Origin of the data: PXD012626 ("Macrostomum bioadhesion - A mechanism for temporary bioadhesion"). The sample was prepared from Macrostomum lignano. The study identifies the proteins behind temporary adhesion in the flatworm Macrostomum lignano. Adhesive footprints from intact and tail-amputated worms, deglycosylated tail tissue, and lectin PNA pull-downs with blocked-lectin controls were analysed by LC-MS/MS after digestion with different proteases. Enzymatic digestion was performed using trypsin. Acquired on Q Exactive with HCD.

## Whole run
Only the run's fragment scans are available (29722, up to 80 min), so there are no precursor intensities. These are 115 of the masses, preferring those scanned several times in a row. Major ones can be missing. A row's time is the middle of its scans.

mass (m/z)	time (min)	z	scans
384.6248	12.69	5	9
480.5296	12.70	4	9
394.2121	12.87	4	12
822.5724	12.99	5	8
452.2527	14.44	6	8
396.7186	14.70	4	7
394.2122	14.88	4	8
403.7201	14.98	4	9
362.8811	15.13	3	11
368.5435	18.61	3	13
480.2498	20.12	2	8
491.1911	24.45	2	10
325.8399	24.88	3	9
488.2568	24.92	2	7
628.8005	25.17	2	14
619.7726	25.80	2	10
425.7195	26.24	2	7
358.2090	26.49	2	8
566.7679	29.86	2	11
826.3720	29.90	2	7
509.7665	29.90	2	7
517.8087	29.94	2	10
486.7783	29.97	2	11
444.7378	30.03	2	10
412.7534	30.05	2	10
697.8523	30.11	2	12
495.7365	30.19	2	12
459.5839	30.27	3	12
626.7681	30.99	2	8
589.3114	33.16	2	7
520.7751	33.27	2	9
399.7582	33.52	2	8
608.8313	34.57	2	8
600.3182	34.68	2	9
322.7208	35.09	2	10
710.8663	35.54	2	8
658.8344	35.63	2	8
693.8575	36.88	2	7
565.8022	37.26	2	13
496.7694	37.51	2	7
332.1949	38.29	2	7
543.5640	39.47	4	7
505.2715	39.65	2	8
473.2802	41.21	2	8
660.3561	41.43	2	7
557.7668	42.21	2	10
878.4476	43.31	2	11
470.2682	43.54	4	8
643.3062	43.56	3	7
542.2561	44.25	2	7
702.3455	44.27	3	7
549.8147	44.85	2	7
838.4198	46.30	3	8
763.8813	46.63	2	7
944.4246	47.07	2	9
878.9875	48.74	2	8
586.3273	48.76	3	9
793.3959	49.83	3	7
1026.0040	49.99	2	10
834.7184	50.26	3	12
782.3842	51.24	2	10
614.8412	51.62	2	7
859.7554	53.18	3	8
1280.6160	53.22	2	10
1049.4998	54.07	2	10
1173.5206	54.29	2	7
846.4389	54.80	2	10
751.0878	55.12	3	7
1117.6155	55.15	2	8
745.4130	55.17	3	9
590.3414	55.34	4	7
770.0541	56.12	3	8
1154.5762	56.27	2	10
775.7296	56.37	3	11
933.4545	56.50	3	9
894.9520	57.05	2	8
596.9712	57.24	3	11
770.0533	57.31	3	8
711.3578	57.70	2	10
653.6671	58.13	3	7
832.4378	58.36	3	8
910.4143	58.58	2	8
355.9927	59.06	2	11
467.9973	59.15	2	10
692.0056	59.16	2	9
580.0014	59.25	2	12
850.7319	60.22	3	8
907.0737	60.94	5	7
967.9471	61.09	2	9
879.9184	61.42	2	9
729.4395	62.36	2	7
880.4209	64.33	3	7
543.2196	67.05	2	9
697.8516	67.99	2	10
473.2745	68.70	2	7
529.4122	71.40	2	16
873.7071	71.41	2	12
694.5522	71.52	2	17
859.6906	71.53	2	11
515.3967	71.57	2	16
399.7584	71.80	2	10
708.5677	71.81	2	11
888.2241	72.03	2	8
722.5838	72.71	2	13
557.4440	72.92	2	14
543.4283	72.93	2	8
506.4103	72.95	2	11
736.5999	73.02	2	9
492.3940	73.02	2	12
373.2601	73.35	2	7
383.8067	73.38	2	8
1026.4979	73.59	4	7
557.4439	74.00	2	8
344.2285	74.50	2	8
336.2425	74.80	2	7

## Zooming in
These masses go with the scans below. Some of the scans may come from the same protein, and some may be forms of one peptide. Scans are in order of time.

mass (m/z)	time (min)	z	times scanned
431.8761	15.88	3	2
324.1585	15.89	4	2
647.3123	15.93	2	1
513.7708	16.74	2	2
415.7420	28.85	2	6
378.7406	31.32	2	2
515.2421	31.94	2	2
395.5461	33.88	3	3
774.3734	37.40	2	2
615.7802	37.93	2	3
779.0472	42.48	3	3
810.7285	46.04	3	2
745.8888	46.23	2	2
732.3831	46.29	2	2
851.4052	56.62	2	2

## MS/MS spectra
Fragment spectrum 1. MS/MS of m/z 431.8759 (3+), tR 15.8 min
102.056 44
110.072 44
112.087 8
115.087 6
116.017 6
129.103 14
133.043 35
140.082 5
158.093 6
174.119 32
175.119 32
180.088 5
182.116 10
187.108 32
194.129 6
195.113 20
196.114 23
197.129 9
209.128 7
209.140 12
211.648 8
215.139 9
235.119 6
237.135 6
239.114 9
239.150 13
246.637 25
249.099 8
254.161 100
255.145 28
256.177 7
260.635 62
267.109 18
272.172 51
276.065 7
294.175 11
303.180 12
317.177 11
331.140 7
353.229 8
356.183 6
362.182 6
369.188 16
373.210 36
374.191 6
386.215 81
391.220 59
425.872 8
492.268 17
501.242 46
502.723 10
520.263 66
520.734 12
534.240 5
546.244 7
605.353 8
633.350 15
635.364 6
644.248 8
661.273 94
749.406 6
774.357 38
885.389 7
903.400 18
ID: RPHELC(+57.02)DNPR
Confidence in the match: confident
Source protein: Calpain-3 (BOX15_Mlig019924g1, A0A267EIH1)
Annotation: 175.119 y1 +R, 272.172 y2 +P, 386.215 y3 +N, 501.242 y4 +D, 661.273 y5 +C(+57.02), 331.140 y5 2+, 774.357 y6 +L, 903.400 y7 +E, 520.734 y8 2+ +H, 254.161 b2 +RP, 391.220 b3 +H, 196.114 b3 2+, 520.263 b4 +E, 260.635 b4 2+, 633.350 b5 +L, 317.177 b5 2+, 158.093 y1-NH3, 255.145 y2-NH3, 369.188 y3-NH3, 644.248 y5-NH3, 885.389 y7-H2O, 237.135 b2-NH3, 373.210 b3-H2O, 374.191 b3-NH3, 187.108 b3-H2O 2+, 502.723 b8-H2O 2+, 492.268 a4, 605.353 a5, 425.872 precursor-H2O 3+, 235.119 internal PH, 239.114 internal HE-CO, 249.099 internal HE-H2O, 267.109 internal HE, 276.065 internal C(+57.02)D, 102.056 imm E, 110.072 imm H, 112.087 imm R-NH3, 133.043 imm C(cam)

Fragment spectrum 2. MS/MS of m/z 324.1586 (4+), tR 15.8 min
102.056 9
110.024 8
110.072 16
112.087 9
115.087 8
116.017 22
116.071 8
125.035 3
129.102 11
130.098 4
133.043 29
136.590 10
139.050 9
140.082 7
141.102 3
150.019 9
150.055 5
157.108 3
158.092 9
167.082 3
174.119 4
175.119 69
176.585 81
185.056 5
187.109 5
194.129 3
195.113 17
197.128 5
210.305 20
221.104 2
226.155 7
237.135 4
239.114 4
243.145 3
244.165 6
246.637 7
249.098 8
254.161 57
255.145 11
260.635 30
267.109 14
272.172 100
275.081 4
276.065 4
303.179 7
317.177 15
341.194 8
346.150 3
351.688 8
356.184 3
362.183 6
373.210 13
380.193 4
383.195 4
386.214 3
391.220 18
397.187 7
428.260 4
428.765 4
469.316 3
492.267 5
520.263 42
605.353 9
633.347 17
The same neutral mass as scan 1, at another charge and at about the same time. Shared peaks include that scan's b3, b4, b4 2+, b5, b5 2+, y1, y2 and y3.
ID: RPHELC(+57.02)DNPR
Confidence in the match: confident
Source protein: Calpain-3 (BOX15_Mlig019924g1, A0A267EIH1)
Annotation: 175.119 y1 +R, 272.172 y2 +P, 136.590 y2 2+, 386.214 y3 +N, 254.161 b2 +RP, 391.220 b3 +H, 520.263 b4 +E, 260.635 b4 2+, 633.347 b5 +L, 317.177 b5 2+, 157.108 y1-H2O, 158.092 y1-NH3, 255.145 y2-NH3, 237.135 b2-NH3, 373.210 b3-H2O, 187.109 b3-H2O 2+, 492.267 a4, 605.353 a5, 239.114 internal HE-CO, 249.098 internal HE-H2O, 267.109 internal HE, 276.065 internal C(+57.02)D, 362.183 internal HEL-H2O, 380.193 internal HEL, 102.056 imm E, 110.072 imm H, 112.087 imm R-NH3, 133.043 imm C(cam)

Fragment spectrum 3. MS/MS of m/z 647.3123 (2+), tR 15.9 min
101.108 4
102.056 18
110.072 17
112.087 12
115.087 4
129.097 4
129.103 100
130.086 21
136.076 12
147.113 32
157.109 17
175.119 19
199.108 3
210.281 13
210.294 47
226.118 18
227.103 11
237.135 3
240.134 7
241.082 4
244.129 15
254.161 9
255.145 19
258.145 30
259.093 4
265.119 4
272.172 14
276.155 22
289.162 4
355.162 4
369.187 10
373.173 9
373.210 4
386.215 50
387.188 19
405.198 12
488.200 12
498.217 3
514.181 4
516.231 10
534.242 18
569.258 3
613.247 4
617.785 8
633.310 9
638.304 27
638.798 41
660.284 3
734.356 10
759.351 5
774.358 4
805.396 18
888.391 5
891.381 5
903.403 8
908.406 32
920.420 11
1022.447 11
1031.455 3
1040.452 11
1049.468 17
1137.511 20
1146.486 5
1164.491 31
The same neutral mass as scan 1, in a different charge state and at about the same time. Shared peaks include that scan's b2, y1, y2, y3, y6 and y7.
ID: RPHELC(+57.02)DNPR
Confidence in the match: confident
Source protein: Calpain-3 (BOX15_Mlig019924g1, A0A267EIH1)
Annotation: 175.119 y1 +R, 272.172 y2 +P, 386.215 y3 +N, 774.358 y6 +LC(+57.02)D, 903.403 y7 +E, 1040.452 y8 +H, 1137.511 y9 +P, 569.258 y9 2+, 254.161 b2 +RP, 908.406 b7, 1022.447 b8 +N, 157.109 y1-H2O, 255.145 y2-NH3, 369.187 y3-NH3, 237.135 b2-NH3, 373.210 b3-H2O, 891.381 b7-NH3, 638.304 precursor-H2O 2+, 638.798 precursor-NH3 2+, 102.056 imm E, 110.072 imm H, 112.087 imm R-NH3

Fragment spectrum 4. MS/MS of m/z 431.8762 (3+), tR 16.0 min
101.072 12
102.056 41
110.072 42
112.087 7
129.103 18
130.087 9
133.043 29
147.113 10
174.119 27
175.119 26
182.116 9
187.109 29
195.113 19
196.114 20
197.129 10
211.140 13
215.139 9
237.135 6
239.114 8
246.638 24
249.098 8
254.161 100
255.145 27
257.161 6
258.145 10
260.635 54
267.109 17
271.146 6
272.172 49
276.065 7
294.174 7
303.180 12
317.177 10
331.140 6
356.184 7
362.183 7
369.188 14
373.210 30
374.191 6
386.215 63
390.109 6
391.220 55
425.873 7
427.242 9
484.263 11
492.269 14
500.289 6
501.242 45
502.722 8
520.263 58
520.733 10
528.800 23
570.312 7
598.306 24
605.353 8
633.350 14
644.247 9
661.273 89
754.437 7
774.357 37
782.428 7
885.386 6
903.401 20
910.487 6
Same precursor as scan 1 and at about the same time. The peaks in common include scan 1's y2, y3, y4, y5, y5 2+, y6, y7 and y8 2+.
ID: RPHELC(+57.02)DNPR
Confidence in the match: confident
Source protein: Calpain-3 (BOX15_Mlig019924g1, A0A267EIH1)
Annotation: 175.119 y1 +R, 272.172 y2 +P, 386.215 y3 +N, 501.242 y4 +D, 661.273 y5 +C(+57.02), 331.140 y5 2+, 774.357 y6 +L, 903.401 y7 +E, 520.733 y8 2+ +H, 254.161 b2 +RP, 391.220 b3 +H, 196.114 b3 2+, 520.263 b4 +E, 260.635 b4 2+, 633.350 b5 +L, 317.177 b5 2+, 255.145 y2-NH3, 369.188 y3-NH3, 644.247 y5-NH3, 885.386 y7-H2O, 237.135 b2-NH3, 373.210 b3-H2O, 374.191 b3-NH3, 187.109 b3-H2O 2+, 502.722 b8-H2O 2+, 492.269 a4, 605.353 a5, 425.873 precursor-H2O 3+, 239.114 internal HE-CO, 249.098 internal HE-H2O, 267.109 internal HE, 276.065 internal C(+57.02)D, 390.109 internal C(+57.02)DN, 102.056 imm E, 110.072 imm H, 112.087 imm R-NH3, 133.043 imm C(cam)

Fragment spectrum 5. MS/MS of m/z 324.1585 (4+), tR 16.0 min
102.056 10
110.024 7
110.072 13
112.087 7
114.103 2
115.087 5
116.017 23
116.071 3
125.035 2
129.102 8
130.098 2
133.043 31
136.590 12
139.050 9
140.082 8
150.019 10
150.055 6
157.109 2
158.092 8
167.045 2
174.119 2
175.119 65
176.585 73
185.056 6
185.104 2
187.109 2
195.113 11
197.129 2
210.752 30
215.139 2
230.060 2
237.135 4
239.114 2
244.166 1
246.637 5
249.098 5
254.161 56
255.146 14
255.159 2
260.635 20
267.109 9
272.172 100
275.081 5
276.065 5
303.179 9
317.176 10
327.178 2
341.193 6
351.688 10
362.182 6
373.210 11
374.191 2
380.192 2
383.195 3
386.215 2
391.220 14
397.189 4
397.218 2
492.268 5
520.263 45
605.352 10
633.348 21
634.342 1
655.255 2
The same precursor as scan 2 and at about the same time. The peaks in common include that scan's b4, b4 2+, b5, b5 2+, y1, y2, y2 2+ and y3.
ID: RPHELC(+57.02)DNPR
Confidence in the match: confident
Source protein: Calpain-3 (BOX15_Mlig019924g1, A0A267EIH1)
Annotation: 175.119 y1 +R, 272.172 y2 +P, 136.590 y2 2+, 386.215 y3 +N, 254.161 b2 +RP, 391.220 b3 +H, 520.263 b4 +E, 260.635 b4 2+, 633.348 b5 +L, 317.176 b5 2+, 397.189 b6 2+ +C(+57.02), 157.109 y1-H2O, 158.092 y1-NH3, 255.146 y2-NH3, 237.135 b2-NH3, 373.210 b3-H2O, 374.191 b3-NH3, 187.109 b3-H2O 2+, 492.268 a4, 605.352 a5, 239.114 internal HE-CO, 249.098 internal HE-H2O, 267.109 internal HE, 276.065 internal C(+57.02)D, 362.182 internal HEL-H2O, 380.192 internal HEL, 102.056 imm E, 110.072 imm H, 112.087 imm R-NH3, 133.043 imm C(cam)

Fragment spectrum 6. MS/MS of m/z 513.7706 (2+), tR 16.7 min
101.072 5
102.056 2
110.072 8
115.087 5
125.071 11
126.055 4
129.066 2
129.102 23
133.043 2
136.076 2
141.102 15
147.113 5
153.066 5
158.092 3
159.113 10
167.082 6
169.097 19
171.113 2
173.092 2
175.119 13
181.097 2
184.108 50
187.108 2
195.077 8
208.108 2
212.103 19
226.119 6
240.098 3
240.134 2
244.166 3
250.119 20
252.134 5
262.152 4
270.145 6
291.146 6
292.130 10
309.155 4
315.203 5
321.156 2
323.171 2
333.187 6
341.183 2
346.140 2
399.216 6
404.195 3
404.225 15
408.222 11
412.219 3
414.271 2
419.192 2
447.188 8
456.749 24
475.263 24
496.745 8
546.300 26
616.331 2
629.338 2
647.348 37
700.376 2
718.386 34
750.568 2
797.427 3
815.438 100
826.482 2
ID: NPPATAAAASR
Confidence in the match: confident
Source protein: a variant or close relative of Calpain-3 (BOX15_Mlig019924g1, A0A267EIH1)
Annotation: 175.119 y1 +R, 262.152 y2 +S, 333.187 y3 +A, 404.225 y4 +A, 475.263 y5 +A, 546.300 y6 +A, 647.348 y7 +T, 718.386 y8 +A, 815.438 y9 +P, 408.222 y9 2+, 456.749 y10 2+ +P, 212.103 b2 +NP, 309.155 b3 +P, 158.092 y1-NH3, 629.338 y7-H2O, 700.376 y8-H2O, 797.427 y9-H2O, 399.216 y9-H2O 2+, 195.077 b2-NH3, 291.146 b3-H2O, 292.130 b3-NH3, 184.108 a2, 141.102 internal PA-CO, 169.097 internal PA, 173.092 internal AT, 252.134 internal PAT-H2O, 270.145 internal PAT, 341.183 internal PATA, 412.219 internal PATAA

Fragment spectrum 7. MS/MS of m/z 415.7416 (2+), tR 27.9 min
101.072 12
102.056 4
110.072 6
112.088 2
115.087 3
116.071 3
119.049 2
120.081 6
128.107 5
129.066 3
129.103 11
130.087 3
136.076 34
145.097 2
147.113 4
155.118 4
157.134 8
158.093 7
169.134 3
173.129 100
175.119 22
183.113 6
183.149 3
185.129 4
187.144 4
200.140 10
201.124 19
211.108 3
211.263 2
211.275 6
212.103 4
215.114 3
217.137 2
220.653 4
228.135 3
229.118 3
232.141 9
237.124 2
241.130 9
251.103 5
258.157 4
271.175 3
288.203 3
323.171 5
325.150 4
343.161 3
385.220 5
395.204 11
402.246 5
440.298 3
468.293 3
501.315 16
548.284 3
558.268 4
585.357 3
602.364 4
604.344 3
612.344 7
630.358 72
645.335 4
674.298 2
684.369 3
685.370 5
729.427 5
ID: TVEVNLR
Confidence in the match: confident
Source protein: Calpain-3 (BOX15_Mlig019924g1, A0A267EIH1)
Annotation: 175.119 y1 +R, 288.203 y2 +L, 402.246 y3 +N, 501.315 y4 +V, 630.358 y5 +E, 729.427 y6 +V, 201.124 b2 +TV, 158.093 y1-NH3, 271.175 y2-NH3, 385.220 y3-NH3, 612.344 y5-H2O, 183.113 b2-H2O, 173.129 a2, 200.140 internal NL-CO, 211.108 internal VE-H2O, 228.135 internal NL, 229.118 internal VE, 325.150 internal EVN-H2O, 343.161 internal EVN, 102.056 imm E, 112.088 imm R-NH3
Probable second peptide in the scan: TRPLTDYYGR/3 at m/z 414.55, with 232.141 y2, 258.157 b2, 395.204 y3, 468.293 b4, 558.268 y4, 684.369 b6

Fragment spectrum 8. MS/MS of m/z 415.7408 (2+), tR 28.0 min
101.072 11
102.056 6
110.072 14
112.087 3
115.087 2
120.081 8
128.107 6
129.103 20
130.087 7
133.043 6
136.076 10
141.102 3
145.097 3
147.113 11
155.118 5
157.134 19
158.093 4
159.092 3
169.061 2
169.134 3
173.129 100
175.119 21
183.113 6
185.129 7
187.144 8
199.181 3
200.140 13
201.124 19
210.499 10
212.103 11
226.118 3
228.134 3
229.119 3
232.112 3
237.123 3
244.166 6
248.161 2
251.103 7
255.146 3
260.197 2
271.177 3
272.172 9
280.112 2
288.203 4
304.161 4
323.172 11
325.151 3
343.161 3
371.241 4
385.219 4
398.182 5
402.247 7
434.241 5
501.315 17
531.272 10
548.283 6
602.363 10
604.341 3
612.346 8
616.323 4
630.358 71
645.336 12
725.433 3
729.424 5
Same precursor as scan 7 and at about the same time. Recurring here: that scan's b2, y1, y2, y3, y4, y5 and y6.
ID: TVEVNLR
Confidence in the match: confident
Source protein: Calpain-3 (BOX15_Mlig019924g1, A0A267EIH1)
Annotation: 175.119 y1 +R, 288.203 y2 +L, 402.247 y3 +N, 501.315 y4 +V, 630.358 y5 +E, 729.424 y6 +V, 201.124 b2 +TV, 158.093 y1-NH3, 271.177 y2-NH3, 385.219 y3-NH3, 612.346 y5-H2O, 183.113 b2-H2O, 173.129 a2, 200.140 internal NL-CO, 228.134 internal NL, 229.119 internal VE, 325.151 internal EVN-H2O, 343.161 internal EVN, 102.056 imm E, 112.087 imm R-NH3

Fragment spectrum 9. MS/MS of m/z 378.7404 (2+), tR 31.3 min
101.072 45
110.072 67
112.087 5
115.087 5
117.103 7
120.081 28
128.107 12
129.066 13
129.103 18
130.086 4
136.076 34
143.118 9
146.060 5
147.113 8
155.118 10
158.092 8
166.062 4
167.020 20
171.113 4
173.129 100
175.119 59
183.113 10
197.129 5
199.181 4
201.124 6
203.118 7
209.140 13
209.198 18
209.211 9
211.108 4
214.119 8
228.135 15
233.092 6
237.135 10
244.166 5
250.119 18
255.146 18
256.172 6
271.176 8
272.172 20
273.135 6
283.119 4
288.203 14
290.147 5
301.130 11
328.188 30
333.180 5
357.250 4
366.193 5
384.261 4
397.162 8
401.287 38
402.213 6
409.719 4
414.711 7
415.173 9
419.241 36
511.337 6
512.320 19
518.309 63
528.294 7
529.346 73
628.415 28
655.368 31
ID: GAVQLLR
Confidence in the match: fairly confident
Source protein: Calpain-3 (BOX15_Mlig019924g1, A0A267EIH1)
Annotation: 175.119 y1 +R, 288.203 y2 +L, 401.287 y3 +L, 529.346 y4 +Q, 628.415 y5 +V, 129.066 b2 +GA, 228.135 b3 +V, 158.092 y1-NH3, 271.176 y2-NH3, 384.261 y3-NH3, 511.337 y4-H2O, 512.320 y4-NH3, 101.072 a2, 112.087 imm R-NH3

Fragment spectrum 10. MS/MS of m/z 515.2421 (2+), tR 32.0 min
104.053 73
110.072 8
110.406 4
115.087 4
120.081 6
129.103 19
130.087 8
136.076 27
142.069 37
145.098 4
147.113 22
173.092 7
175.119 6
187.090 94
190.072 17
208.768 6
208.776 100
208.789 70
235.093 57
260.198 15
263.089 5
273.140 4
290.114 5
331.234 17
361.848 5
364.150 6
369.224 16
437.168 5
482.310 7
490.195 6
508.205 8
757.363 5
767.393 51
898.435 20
ID: MMGSYEALK
Confidence in the match: fairly confident
Source protein: Calpain-3 (BOX15_Mlig019924g1, A0A267EIH1)
Annotation: 147.113 y1 +K, 260.198 y2 +L, 331.234 y3 +A, 767.393 y7, 898.435 y8 +M, 263.089 b2 +MM, 129.103 y1-H2O, 130.087 y1-NH3, 235.093 a2, 364.150 internal YEA, 437.168 internal GSYE, 104.053 imm M, 136.076 imm Y

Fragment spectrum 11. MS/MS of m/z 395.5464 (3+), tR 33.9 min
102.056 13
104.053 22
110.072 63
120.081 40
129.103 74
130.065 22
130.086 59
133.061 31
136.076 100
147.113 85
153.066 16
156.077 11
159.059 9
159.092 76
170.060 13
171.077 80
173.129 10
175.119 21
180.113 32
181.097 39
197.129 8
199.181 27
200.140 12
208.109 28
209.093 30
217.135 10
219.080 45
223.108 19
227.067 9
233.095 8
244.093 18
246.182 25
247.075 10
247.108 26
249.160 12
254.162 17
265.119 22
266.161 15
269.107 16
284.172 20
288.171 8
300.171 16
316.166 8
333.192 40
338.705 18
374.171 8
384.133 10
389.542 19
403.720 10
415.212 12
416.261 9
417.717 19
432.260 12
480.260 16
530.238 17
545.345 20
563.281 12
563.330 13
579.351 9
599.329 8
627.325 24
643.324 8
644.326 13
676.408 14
ID: QPPRPFEWK
Confidence in the match: fairly confident
Source protein: Calpain-3 (BOX15_Mlig019924g1, A0A267EIH1)
Annotation: 147.113 y1 +K, 333.192 y2 +W, 480.260 y7 2+, 129.103 y1-H2O, 130.086 y1-NH3, 316.166 y2-NH3, 223.108 y3-NH3 2+, 208.109 b2-H2O, 209.093 b2-NH3, 417.717 b7-H2O 2+, 389.542 precursor-H2O 3+, 374.171 internal PFE, 627.325 internal PRPFE, 102.056 imm E, 120.081 imm F, 159.092 imm W

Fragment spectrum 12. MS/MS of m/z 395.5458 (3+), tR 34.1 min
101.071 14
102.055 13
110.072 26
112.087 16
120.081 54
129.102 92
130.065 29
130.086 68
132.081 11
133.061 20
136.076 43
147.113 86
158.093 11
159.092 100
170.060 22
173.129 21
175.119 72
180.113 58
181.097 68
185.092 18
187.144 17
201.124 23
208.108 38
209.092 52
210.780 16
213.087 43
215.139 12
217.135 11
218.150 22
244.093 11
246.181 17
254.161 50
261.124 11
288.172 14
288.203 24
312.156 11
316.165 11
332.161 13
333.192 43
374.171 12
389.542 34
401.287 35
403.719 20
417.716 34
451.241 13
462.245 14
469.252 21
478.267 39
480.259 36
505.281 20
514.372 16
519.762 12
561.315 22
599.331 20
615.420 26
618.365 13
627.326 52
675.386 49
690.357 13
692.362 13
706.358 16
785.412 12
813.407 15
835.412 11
Same precursor as scan 11 and at about the same time. The peaks in common include scan 11's y1, y2 and y7 2+.
ID: QPPRPFEWK
Confidence in the match: confident
Source protein: Calpain-3 (BOX15_Mlig019924g1, A0A267EIH1)
Annotation: 147.113 y1 +K, 333.192 y2 +W, 706.358 y5 +PFE, 480.259 y7 2+ +PR, 519.762 b8 2+, 129.102 y1-H2O, 130.086 y1-NH3, 316.165 y2-NH3, 208.108 b2-H2O, 209.092 b2-NH3, 462.245 b4-NH3, 835.412 b7-NH3, 417.716 b7-H2O 2+, 101.071 a1, 389.542 precursor-H2O 3+, 374.171 internal PFE, 627.326 internal PRPFE, 813.407 internal PRPFEW, 102.055 imm E, 112.087 imm R-NH3, 120.081 imm F, 159.092 imm W

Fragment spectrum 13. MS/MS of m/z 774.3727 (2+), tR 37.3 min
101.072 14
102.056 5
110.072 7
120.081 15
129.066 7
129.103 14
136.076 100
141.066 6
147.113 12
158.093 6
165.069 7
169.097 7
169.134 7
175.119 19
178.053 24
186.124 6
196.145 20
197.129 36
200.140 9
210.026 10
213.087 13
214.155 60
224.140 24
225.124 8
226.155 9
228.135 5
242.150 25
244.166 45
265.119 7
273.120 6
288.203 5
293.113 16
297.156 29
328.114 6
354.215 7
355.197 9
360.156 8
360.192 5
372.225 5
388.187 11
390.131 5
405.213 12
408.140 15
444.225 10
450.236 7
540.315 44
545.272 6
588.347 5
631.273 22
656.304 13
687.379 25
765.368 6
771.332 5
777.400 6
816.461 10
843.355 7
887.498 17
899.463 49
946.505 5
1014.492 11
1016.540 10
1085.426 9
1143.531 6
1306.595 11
ID: QLYEDPDFPAQPK
Confidence in the match: confident
Source protein: Calpain-3 (BOX15_Mlig019924g1, A0A267EIH1)
Annotation: 147.113 y1 +K, 244.166 y2 +P, 372.225 y3 +Q, 540.315 y5 +PA, 687.379 y6 +F, 899.463 y8 +PD, 450.236 y8 2+, 1014.492 y9 +D, 1143.531 y10 +E, 1306.595 y11 +Y, 242.150 b2 +QL, 405.213 b3 +Y, 129.103 y1-H2O, 226.155 y2-H2O, 354.215 y3-H2O, 355.197 y3-NH3, 224.140 b2-H2O, 225.124 b2-NH3, 388.187 b3-NH3, 631.273 b5-H2O, 843.355 b7-H2O, 101.072 a1, 214.155 a2, 765.368 precursor-H2O 2+, 169.097 internal PA, 213.087 internal DP, 265.119 internal YE-CO, 293.113 internal YE, 297.156 internal PAQ, 328.114 internal DPD, 360.156 internal PDF, 390.131 internal YED-H2O, 408.140 internal YED, 444.225 internal FPAQ, 656.304 internal PDFPAQ, 102.056 imm E, 120.081 imm F, 136.076 imm Y

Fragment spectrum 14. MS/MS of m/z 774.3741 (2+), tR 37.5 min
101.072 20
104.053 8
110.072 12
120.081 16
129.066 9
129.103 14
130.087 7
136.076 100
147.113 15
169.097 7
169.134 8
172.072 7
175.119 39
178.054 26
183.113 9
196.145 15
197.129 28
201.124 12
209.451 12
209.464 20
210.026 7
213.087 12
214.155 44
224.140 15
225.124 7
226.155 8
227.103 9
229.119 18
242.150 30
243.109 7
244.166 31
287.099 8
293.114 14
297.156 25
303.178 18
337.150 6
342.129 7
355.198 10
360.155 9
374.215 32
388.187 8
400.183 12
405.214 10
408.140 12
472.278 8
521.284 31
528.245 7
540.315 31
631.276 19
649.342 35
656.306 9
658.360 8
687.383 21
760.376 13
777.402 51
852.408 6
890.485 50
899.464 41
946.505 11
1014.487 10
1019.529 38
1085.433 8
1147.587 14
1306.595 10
The same precursor as scan 13 and at about the same time. Recurring here: that scan's b3, y1, y2, y5, y6, y8, y9 and y11.
ID: QLYEDPDFPAQPK
Confidence in the match: confident
Source protein: Calpain-3 (BOX15_Mlig019924g1, A0A267EIH1)
Annotation: 147.113 y1 +K, 244.166 y2 +P, 540.315 y5 +PAQ, 687.383 y6 +F, 899.464 y8 +PD, 1014.487 y9 +D, 1306.595 y11 +YE, 242.150 b2 +QL, 405.214 b3 +Y, 129.103 y1-H2O, 130.087 y1-NH3, 226.155 y2-H2O, 355.198 y3-NH3, 224.140 b2-H2O, 225.124 b2-NH3, 388.187 b3-NH3, 631.276 b5-H2O, 101.072 a1, 214.155 a2, 297.156 internal PAQ, 342.129 internal EDP, 360.155 internal PDF, 408.140 internal YED, 528.245 internal PDFPA, 656.306 internal PDFPAQ, 120.081 imm F, 136.076 imm Y

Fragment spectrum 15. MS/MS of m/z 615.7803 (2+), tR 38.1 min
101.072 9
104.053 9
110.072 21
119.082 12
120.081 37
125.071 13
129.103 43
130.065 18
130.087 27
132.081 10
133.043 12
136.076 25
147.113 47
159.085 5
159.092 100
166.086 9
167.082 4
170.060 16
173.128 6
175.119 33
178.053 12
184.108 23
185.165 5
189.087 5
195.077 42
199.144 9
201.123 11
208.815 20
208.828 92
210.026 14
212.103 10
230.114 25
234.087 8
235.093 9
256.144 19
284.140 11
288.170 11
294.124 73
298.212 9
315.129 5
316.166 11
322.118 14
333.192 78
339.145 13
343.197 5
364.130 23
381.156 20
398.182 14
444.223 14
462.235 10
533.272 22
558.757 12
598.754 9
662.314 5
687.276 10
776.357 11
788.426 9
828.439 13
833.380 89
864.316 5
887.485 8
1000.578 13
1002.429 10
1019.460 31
ID: NPWGNEAEWK
Confidence in the match: confident
Source protein: Calpain-3 (BOX15_Mlig019924g1, A0A267EIH1)
Annotation: 147.113 y1 +K, 333.192 y2 +W, 462.235 y3 +E, 533.272 y4 +A, 662.314 y5 +E, 776.357 y6 +N, 833.380 y7 +G, 1019.460 y8 +W, 558.757 y9 2+ +P, 212.103 b2 +NP, 398.182 b3 +W, 129.103 y1-H2O, 130.087 y1-NH3, 316.166 y2-NH3, 444.223 y3-H2O, 1002.429 y8-NH3, 195.077 b2-NH3, 381.156 b3-NH3, 184.108 a2, 256.144 internal PW-CO, 284.140 internal PW, 315.129 internal NEA, 159.092 imm W

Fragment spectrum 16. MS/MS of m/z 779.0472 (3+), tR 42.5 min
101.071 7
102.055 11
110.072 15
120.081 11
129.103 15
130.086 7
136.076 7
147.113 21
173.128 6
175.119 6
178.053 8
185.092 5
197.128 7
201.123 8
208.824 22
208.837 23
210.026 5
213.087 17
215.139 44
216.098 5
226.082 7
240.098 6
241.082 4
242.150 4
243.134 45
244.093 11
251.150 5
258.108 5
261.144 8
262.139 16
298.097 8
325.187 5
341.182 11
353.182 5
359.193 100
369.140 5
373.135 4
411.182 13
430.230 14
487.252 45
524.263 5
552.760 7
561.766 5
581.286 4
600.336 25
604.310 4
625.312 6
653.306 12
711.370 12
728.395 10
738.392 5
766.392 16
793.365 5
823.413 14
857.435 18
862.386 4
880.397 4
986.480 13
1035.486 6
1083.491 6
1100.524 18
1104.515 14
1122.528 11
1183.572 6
ID: LEIC(+57.02)HLGPDSLNEEQLGAPDK
Confidence in the match: confident
Source protein: Calpain-3 (BOX15_Mlig019924g1, A0A267EIH1)
Annotation: 147.113 y1 +K, 262.139 y2 +D, 359.193 y3 +P, 430.230 y4 +A, 487.252 y5 +G, 600.336 y6 +L, 728.395 y7 +Q, 857.435 y8 +E, 986.480 y9 +E, 1100.524 y10 +N, 243.134 b2 +LE, 653.306 b5 +IC(+57.02)H, 766.392 b6 +L, 823.413 b7 +G, 1035.486 b9 +PD, 1122.528 b10 +S, 561.766 b10 2+, 129.103 y1-H2O, 130.086 y1-NH3, 341.182 y3-H2O, 711.370 y7-NH3, 1083.491 y10-NH3, 1104.515 b10-H2O, 552.760 b10-H2O 2+, 215.139 a2, 625.312 a5, 738.392 a6, 173.128 internal SL-CO, 185.092 internal PD-CO, 201.123 internal SL, 213.087 internal PD, 216.098 internal NE-CO, 226.082 internal NE-H2O, 240.098 internal EQ-H2O, 242.150 internal QL, 244.093 internal NE, 251.150 internal HL, 258.108 internal EQ, 298.097 internal C(+57.02)H, 373.135 internal NEE, 411.182 internal IC(+57.02)H, 524.263 internal IC(+57.02)HL, 101.071 imm Q, 102.055 imm E, 110.072 imm H

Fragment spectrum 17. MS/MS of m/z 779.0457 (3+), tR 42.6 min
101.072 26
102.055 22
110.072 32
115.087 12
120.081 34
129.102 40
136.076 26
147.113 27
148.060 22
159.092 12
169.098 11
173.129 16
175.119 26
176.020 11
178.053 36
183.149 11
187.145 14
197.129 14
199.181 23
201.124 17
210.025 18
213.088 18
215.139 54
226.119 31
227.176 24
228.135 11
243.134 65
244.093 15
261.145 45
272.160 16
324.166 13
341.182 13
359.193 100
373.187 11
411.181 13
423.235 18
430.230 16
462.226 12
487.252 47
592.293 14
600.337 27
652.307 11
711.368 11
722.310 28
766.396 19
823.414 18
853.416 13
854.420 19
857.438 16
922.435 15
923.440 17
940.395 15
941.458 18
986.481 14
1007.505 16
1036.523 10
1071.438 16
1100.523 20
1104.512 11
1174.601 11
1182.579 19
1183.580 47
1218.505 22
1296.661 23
The same precursor as scan 16 and at about the same time. Shared peaks include that scan's y1, y3, y4, y5, y6, y8, y9 and y10.
ID: LEIC(+57.02)HLGPDSLNEEQLGAPDK
Confidence in the match: confident
Source protein: Calpain-3 (BOX15_Mlig019924g1, A0A267EIH1)
Annotation: 147.113 y1 +K, 359.193 y3 +PD, 430.230 y4 +A, 487.252 y5 +G, 600.337 y6 +L, 857.438 y8 +EQ, 986.481 y9 +E, 1100.523 y10 +N, 243.134 b2 +LE, 766.396 b6, 823.414 b7 +G, 129.102 y1-H2O, 341.182 y3-H2O, 711.368 y7-NH3, 1104.512 b10-H2O, 215.139 a2, 226.119 internal GAP, 411.181 internal IC(+57.02)H, 101.072 imm Q, 102.055 imm E, 110.072 imm H

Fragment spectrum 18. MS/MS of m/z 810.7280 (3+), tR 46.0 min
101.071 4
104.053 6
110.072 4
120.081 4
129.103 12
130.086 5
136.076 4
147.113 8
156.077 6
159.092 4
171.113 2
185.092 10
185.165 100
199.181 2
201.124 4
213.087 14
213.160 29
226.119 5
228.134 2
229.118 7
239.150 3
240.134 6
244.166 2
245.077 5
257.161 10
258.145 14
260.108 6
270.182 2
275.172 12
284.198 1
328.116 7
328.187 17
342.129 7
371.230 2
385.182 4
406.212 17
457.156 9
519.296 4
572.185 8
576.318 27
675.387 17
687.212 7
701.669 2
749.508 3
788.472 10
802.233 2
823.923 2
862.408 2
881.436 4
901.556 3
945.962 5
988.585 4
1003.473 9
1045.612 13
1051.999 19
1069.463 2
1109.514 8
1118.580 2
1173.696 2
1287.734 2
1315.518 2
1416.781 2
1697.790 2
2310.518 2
ID: VIDPDEDDDENKGSIIVGLMQK
Confidence in the match: confident
Source protein: Calpain-3 (BOX15_Mlig019924g1, A0A267EIH1)
Annotation: 147.113 y1 +K, 275.172 y2 +Q, 406.212 y3 +M, 519.296 y4 +L, 576.318 y5 +G, 675.387 y6 +V, 788.472 y7 +I, 901.556 y8 +I, 988.585 y9 +S, 1045.612 y10 +G, 1173.696 y11 +K, 1416.781 y13 +EN, 823.923 y15 2+ +DD, 881.436 y16 2+ +D, 945.962 y17 2+ +E, 1003.473 y18 2+ +D, 1051.999 y19 2+ +P, 701.669 y19 3+, 1109.514 y20 2+ +D, 213.160 b2 +VI, 328.187 b3 +D, 129.103 y1-H2O, 130.086 y1-NH3, 257.161 y2-H2O, 258.145 y2-NH3, 185.165 a2, 171.113 internal GL, 185.092 internal DP-CO, 201.124 internal SI, 213.087 internal DP, 229.118 internal ID, 245.077 internal DE, 260.108 internal MQ, 270.182 internal IVG, 328.116 internal DPD, 342.129 internal PDE, 371.230 internal GSII, 457.156 internal DPDE, 572.185 internal PDEDD, 687.212 internal PDEDDD, 101.071 imm Q, 104.053 imm M

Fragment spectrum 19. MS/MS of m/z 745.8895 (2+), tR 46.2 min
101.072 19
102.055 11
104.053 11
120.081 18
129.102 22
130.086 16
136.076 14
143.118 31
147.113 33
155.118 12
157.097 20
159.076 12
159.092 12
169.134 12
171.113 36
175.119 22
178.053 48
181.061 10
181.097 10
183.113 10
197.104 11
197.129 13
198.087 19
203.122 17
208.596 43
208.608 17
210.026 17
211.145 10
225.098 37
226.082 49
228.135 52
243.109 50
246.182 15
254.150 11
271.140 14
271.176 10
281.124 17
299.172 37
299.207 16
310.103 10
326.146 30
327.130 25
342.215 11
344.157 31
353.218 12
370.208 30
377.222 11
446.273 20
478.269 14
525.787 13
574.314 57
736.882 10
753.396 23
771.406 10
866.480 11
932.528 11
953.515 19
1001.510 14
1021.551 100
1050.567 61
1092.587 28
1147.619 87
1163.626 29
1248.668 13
ID: QNTPPSLFQTMVK
Confidence in the match: confident
Source protein: Calpain-3 (BOX15_Mlig019924g1, A0A267EIH1)
Annotation: 147.113 y1 +K, 246.182 y2 +V, 377.222 y3 +M, 478.269 y4 +T, 753.396 y6 +FQ, 866.480 y7 +L, 953.515 y8 +S, 1050.567 y9 +P, 525.787 y9 2+, 1147.619 y10 +P, 574.314 y10 2+, 1248.668 y11 +T, 243.109 b2 +QN, 344.157 b3 +T, 129.102 y1-H2O, 130.086 y1-NH3, 225.098 b2-H2O, 226.082 b2-NH3, 326.146 b3-H2O, 327.130 b3-NH3, 101.072 a1, 736.882 precursor-H2O 2+, 104.053 imm M, 120.081 imm F

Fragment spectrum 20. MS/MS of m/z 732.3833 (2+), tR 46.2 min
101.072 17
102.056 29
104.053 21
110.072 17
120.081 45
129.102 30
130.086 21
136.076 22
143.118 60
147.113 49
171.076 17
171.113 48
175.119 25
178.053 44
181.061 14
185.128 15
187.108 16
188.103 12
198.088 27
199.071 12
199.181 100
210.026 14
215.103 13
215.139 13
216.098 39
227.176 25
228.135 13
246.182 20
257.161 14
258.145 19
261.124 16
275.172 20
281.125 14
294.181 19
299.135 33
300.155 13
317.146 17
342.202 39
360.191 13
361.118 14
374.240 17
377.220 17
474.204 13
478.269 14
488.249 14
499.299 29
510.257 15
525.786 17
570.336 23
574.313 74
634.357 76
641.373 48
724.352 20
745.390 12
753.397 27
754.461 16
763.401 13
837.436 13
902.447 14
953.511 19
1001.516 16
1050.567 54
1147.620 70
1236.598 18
ID: QSTPPSLFQTMVK
Confidence in the match: confident
Source protein: a variant or close relative of Calpain-3 (BOX15_Mlig019924g1, A0A267EIH1)
Annotation: 147.113 y1 +K, 246.182 y2 +V, 377.220 y3 +M, 478.269 y4 +T, 753.397 y6 +FQ, 953.511 y8 +SL, 1050.567 y9 +P, 525.786 y9 2+, 1147.620 y10 +P, 574.313 y10 2+, 216.098 b2 +QS, 317.146 b3 +T, 129.102 y1-H2O, 130.086 y1-NH3, 360.191 y3-NH3, 198.088 b2-H2O, 199.071 b2-NH3, 299.135 b3-H2O, 101.072 a1, 188.103 a2, 104.053 imm M, 120.081 imm F

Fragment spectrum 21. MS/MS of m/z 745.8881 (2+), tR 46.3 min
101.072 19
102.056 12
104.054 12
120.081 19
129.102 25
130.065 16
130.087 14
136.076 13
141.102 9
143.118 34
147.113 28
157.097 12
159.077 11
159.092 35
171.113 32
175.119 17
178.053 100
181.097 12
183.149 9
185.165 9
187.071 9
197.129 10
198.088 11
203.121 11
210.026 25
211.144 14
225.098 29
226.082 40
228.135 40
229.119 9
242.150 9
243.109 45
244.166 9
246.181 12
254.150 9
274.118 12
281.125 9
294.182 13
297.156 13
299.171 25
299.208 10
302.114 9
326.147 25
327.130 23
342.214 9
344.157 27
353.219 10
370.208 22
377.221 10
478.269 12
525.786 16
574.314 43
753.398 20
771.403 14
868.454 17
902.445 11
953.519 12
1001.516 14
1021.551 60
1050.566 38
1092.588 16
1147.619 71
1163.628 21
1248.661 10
Same precursor as scan 19 and at about the same time. Shared peaks include that scan's y4, y6, y8, y9, y9 2+, y10, y10 2+ and y11.
ID: QNTPPSLFQTMVK
Confidence in the match: confident
Source protein: Calpain-3 (BOX15_Mlig019924g1, A0A267EIH1)
Annotation: 147.113 y1 +K, 246.181 y2 +V, 377.221 y3 +M, 478.269 y4 +T, 753.398 y6 +FQ, 953.519 y8 +SL, 1050.566 y9 +P, 525.786 y9 2+, 1147.619 y10 +P, 574.314 y10 2+, 1248.661 y11 +T, 243.109 b2 +QN, 344.157 b3 +T, 129.102 y1-H2O, 130.087 y1-NH3, 225.098 b2-H2O, 226.082 b2-NH3, 326.147 b3-H2O, 327.130 b3-NH3, 101.072 a1, 104.054 imm M, 120.081 imm F

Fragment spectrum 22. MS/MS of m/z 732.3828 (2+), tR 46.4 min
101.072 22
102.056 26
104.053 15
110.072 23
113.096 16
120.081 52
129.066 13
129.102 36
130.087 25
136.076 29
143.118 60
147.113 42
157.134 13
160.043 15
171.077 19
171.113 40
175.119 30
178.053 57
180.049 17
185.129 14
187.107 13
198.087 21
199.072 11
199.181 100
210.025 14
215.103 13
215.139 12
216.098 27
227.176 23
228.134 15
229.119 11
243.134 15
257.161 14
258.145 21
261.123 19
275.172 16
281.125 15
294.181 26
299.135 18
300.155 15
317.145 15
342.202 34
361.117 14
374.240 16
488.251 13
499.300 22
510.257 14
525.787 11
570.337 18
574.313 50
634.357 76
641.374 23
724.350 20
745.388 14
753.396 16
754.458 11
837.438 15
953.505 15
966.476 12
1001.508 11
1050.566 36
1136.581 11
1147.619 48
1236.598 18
The same precursor as scan 20 and at about the same time. The peaks in common include scan 20's b3, y1, y6, y8, y9, y9 2+, y10 and y10 2+.
ID: QSTPPSLFQTMVK
Confidence in the match: confident
Source protein: a variant or close relative of Calpain-3 (BOX15_Mlig019924g1, A0A267EIH1)
Annotation: 147.113 y1 +K, 753.396 y6, 953.505 y8 +SL, 1050.566 y9 +P, 525.787 y9 2+, 1147.619 y10 +P, 574.313 y10 2+, 216.098 b2 +QS, 317.145 b3 +T, 129.102 y1-H2O, 130.087 y1-NH3, 198.087 b2-H2O, 199.072 b2-NH3, 299.135 b3-H2O, 101.072 a1, 104.053 imm M, 120.081 imm F

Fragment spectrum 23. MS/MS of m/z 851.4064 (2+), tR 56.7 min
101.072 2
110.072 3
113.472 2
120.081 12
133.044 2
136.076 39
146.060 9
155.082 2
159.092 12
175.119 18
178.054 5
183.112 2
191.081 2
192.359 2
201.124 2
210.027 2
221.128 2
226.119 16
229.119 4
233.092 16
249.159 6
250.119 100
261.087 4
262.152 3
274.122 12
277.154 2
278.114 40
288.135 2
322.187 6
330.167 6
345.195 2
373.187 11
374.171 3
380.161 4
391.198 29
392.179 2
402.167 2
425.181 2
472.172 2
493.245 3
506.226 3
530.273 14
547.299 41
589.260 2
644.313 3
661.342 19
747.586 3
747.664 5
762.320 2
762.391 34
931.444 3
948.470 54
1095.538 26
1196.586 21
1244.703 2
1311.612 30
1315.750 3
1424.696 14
ID: NYLDTFWTNPQFR
Confidence in the match: confident
Source protein: Calpain-3 (BOX15_Mlig019924g1, A0A267EIH1)
Annotation: 175.119 y1 +R, 322.187 y2 +F, 547.299 y4 +PQ, 661.342 y5 +N, 762.391 y6 +T, 948.470 y7 +W, 1095.538 y8 +F, 1196.586 y9 +T, 1311.612 y10 +D, 1424.696 y11 +L, 278.114 b2 +NY, 391.198 b3 +L, 506.226 b4 +D, 530.273 y4-NH3, 644.313 y5-NH3, 931.444 y7-NH3, 261.087 b2-NH3, 373.187 b3-H2O, 374.171 b3-NH3, 589.260 b5-H2O, 250.119 a2, 201.124 internal LD-CO, 226.119 internal PQ, 229.119 internal LD, 249.159 internal YL-CO, 277.154 internal YL, 288.135 internal WT, 330.167 internal LDT, 392.179 internal YLD, 101.072 imm Q, 120.081 imm F, 136.076 imm Y, 159.092 imm W

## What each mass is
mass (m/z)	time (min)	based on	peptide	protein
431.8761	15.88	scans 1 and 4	RPHELC(+57.02)DNPR	Calpain-3 (A0A267EIH1)
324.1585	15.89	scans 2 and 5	RPHELC(+57.02)DNPR	Calpain-3 (A0A267EIH1)
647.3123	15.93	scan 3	RPHELC(+57.02)DNPR	Calpain-3 (A0A267EIH1)
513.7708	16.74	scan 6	NPPATAAAASR	a variant or close relative of Calpain-3 (A0A267EIH1)
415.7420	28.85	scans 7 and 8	TVEVNLR	Calpain-3 (A0A267EIH1)
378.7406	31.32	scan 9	GAVQLLR	Calpain-3 (A0A267EIH1)
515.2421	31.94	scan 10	MMGSYEALK	Calpain-3 (A0A267EIH1)
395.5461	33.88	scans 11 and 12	QPPRPFEWK	Calpain-3 (A0A267EIH1)
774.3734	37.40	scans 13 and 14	QLYEDPDFPAQPK	Calpain-3 (A0A267EIH1)
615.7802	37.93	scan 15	NPWGNEAEWK	Calpain-3 (A0A267EIH1)
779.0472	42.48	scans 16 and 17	LEIC(+57.02)HLGPDSLNEEQLGAPDK	Calpain-3 (A0A267EIH1)
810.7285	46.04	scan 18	VIDPDEDDDENKGSIIVGLMQK	Calpain-3 (A0A267EIH1)
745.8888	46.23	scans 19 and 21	QNTPPSLFQTMVK	Calpain-3 (A0A267EIH1)
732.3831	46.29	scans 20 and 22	QSTPPSLFQTMVK	a variant or close relative of Calpain-3 (A0A267EIH1)
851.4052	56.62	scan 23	NYLDTFWTNPQFR	Calpain-3 (A0A267EIH1)

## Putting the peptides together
- Scans 1, 2, 3, 4, 5, 6, 7, 8, 9, 10, 11, 12, 13, 14, 15, 16, 17, 18, 19, 20, 21, 22 and 23: 13 peptides of Calpain-3 (BOX15_Mlig019924g1, A0A267EIH1) or of its close relatives.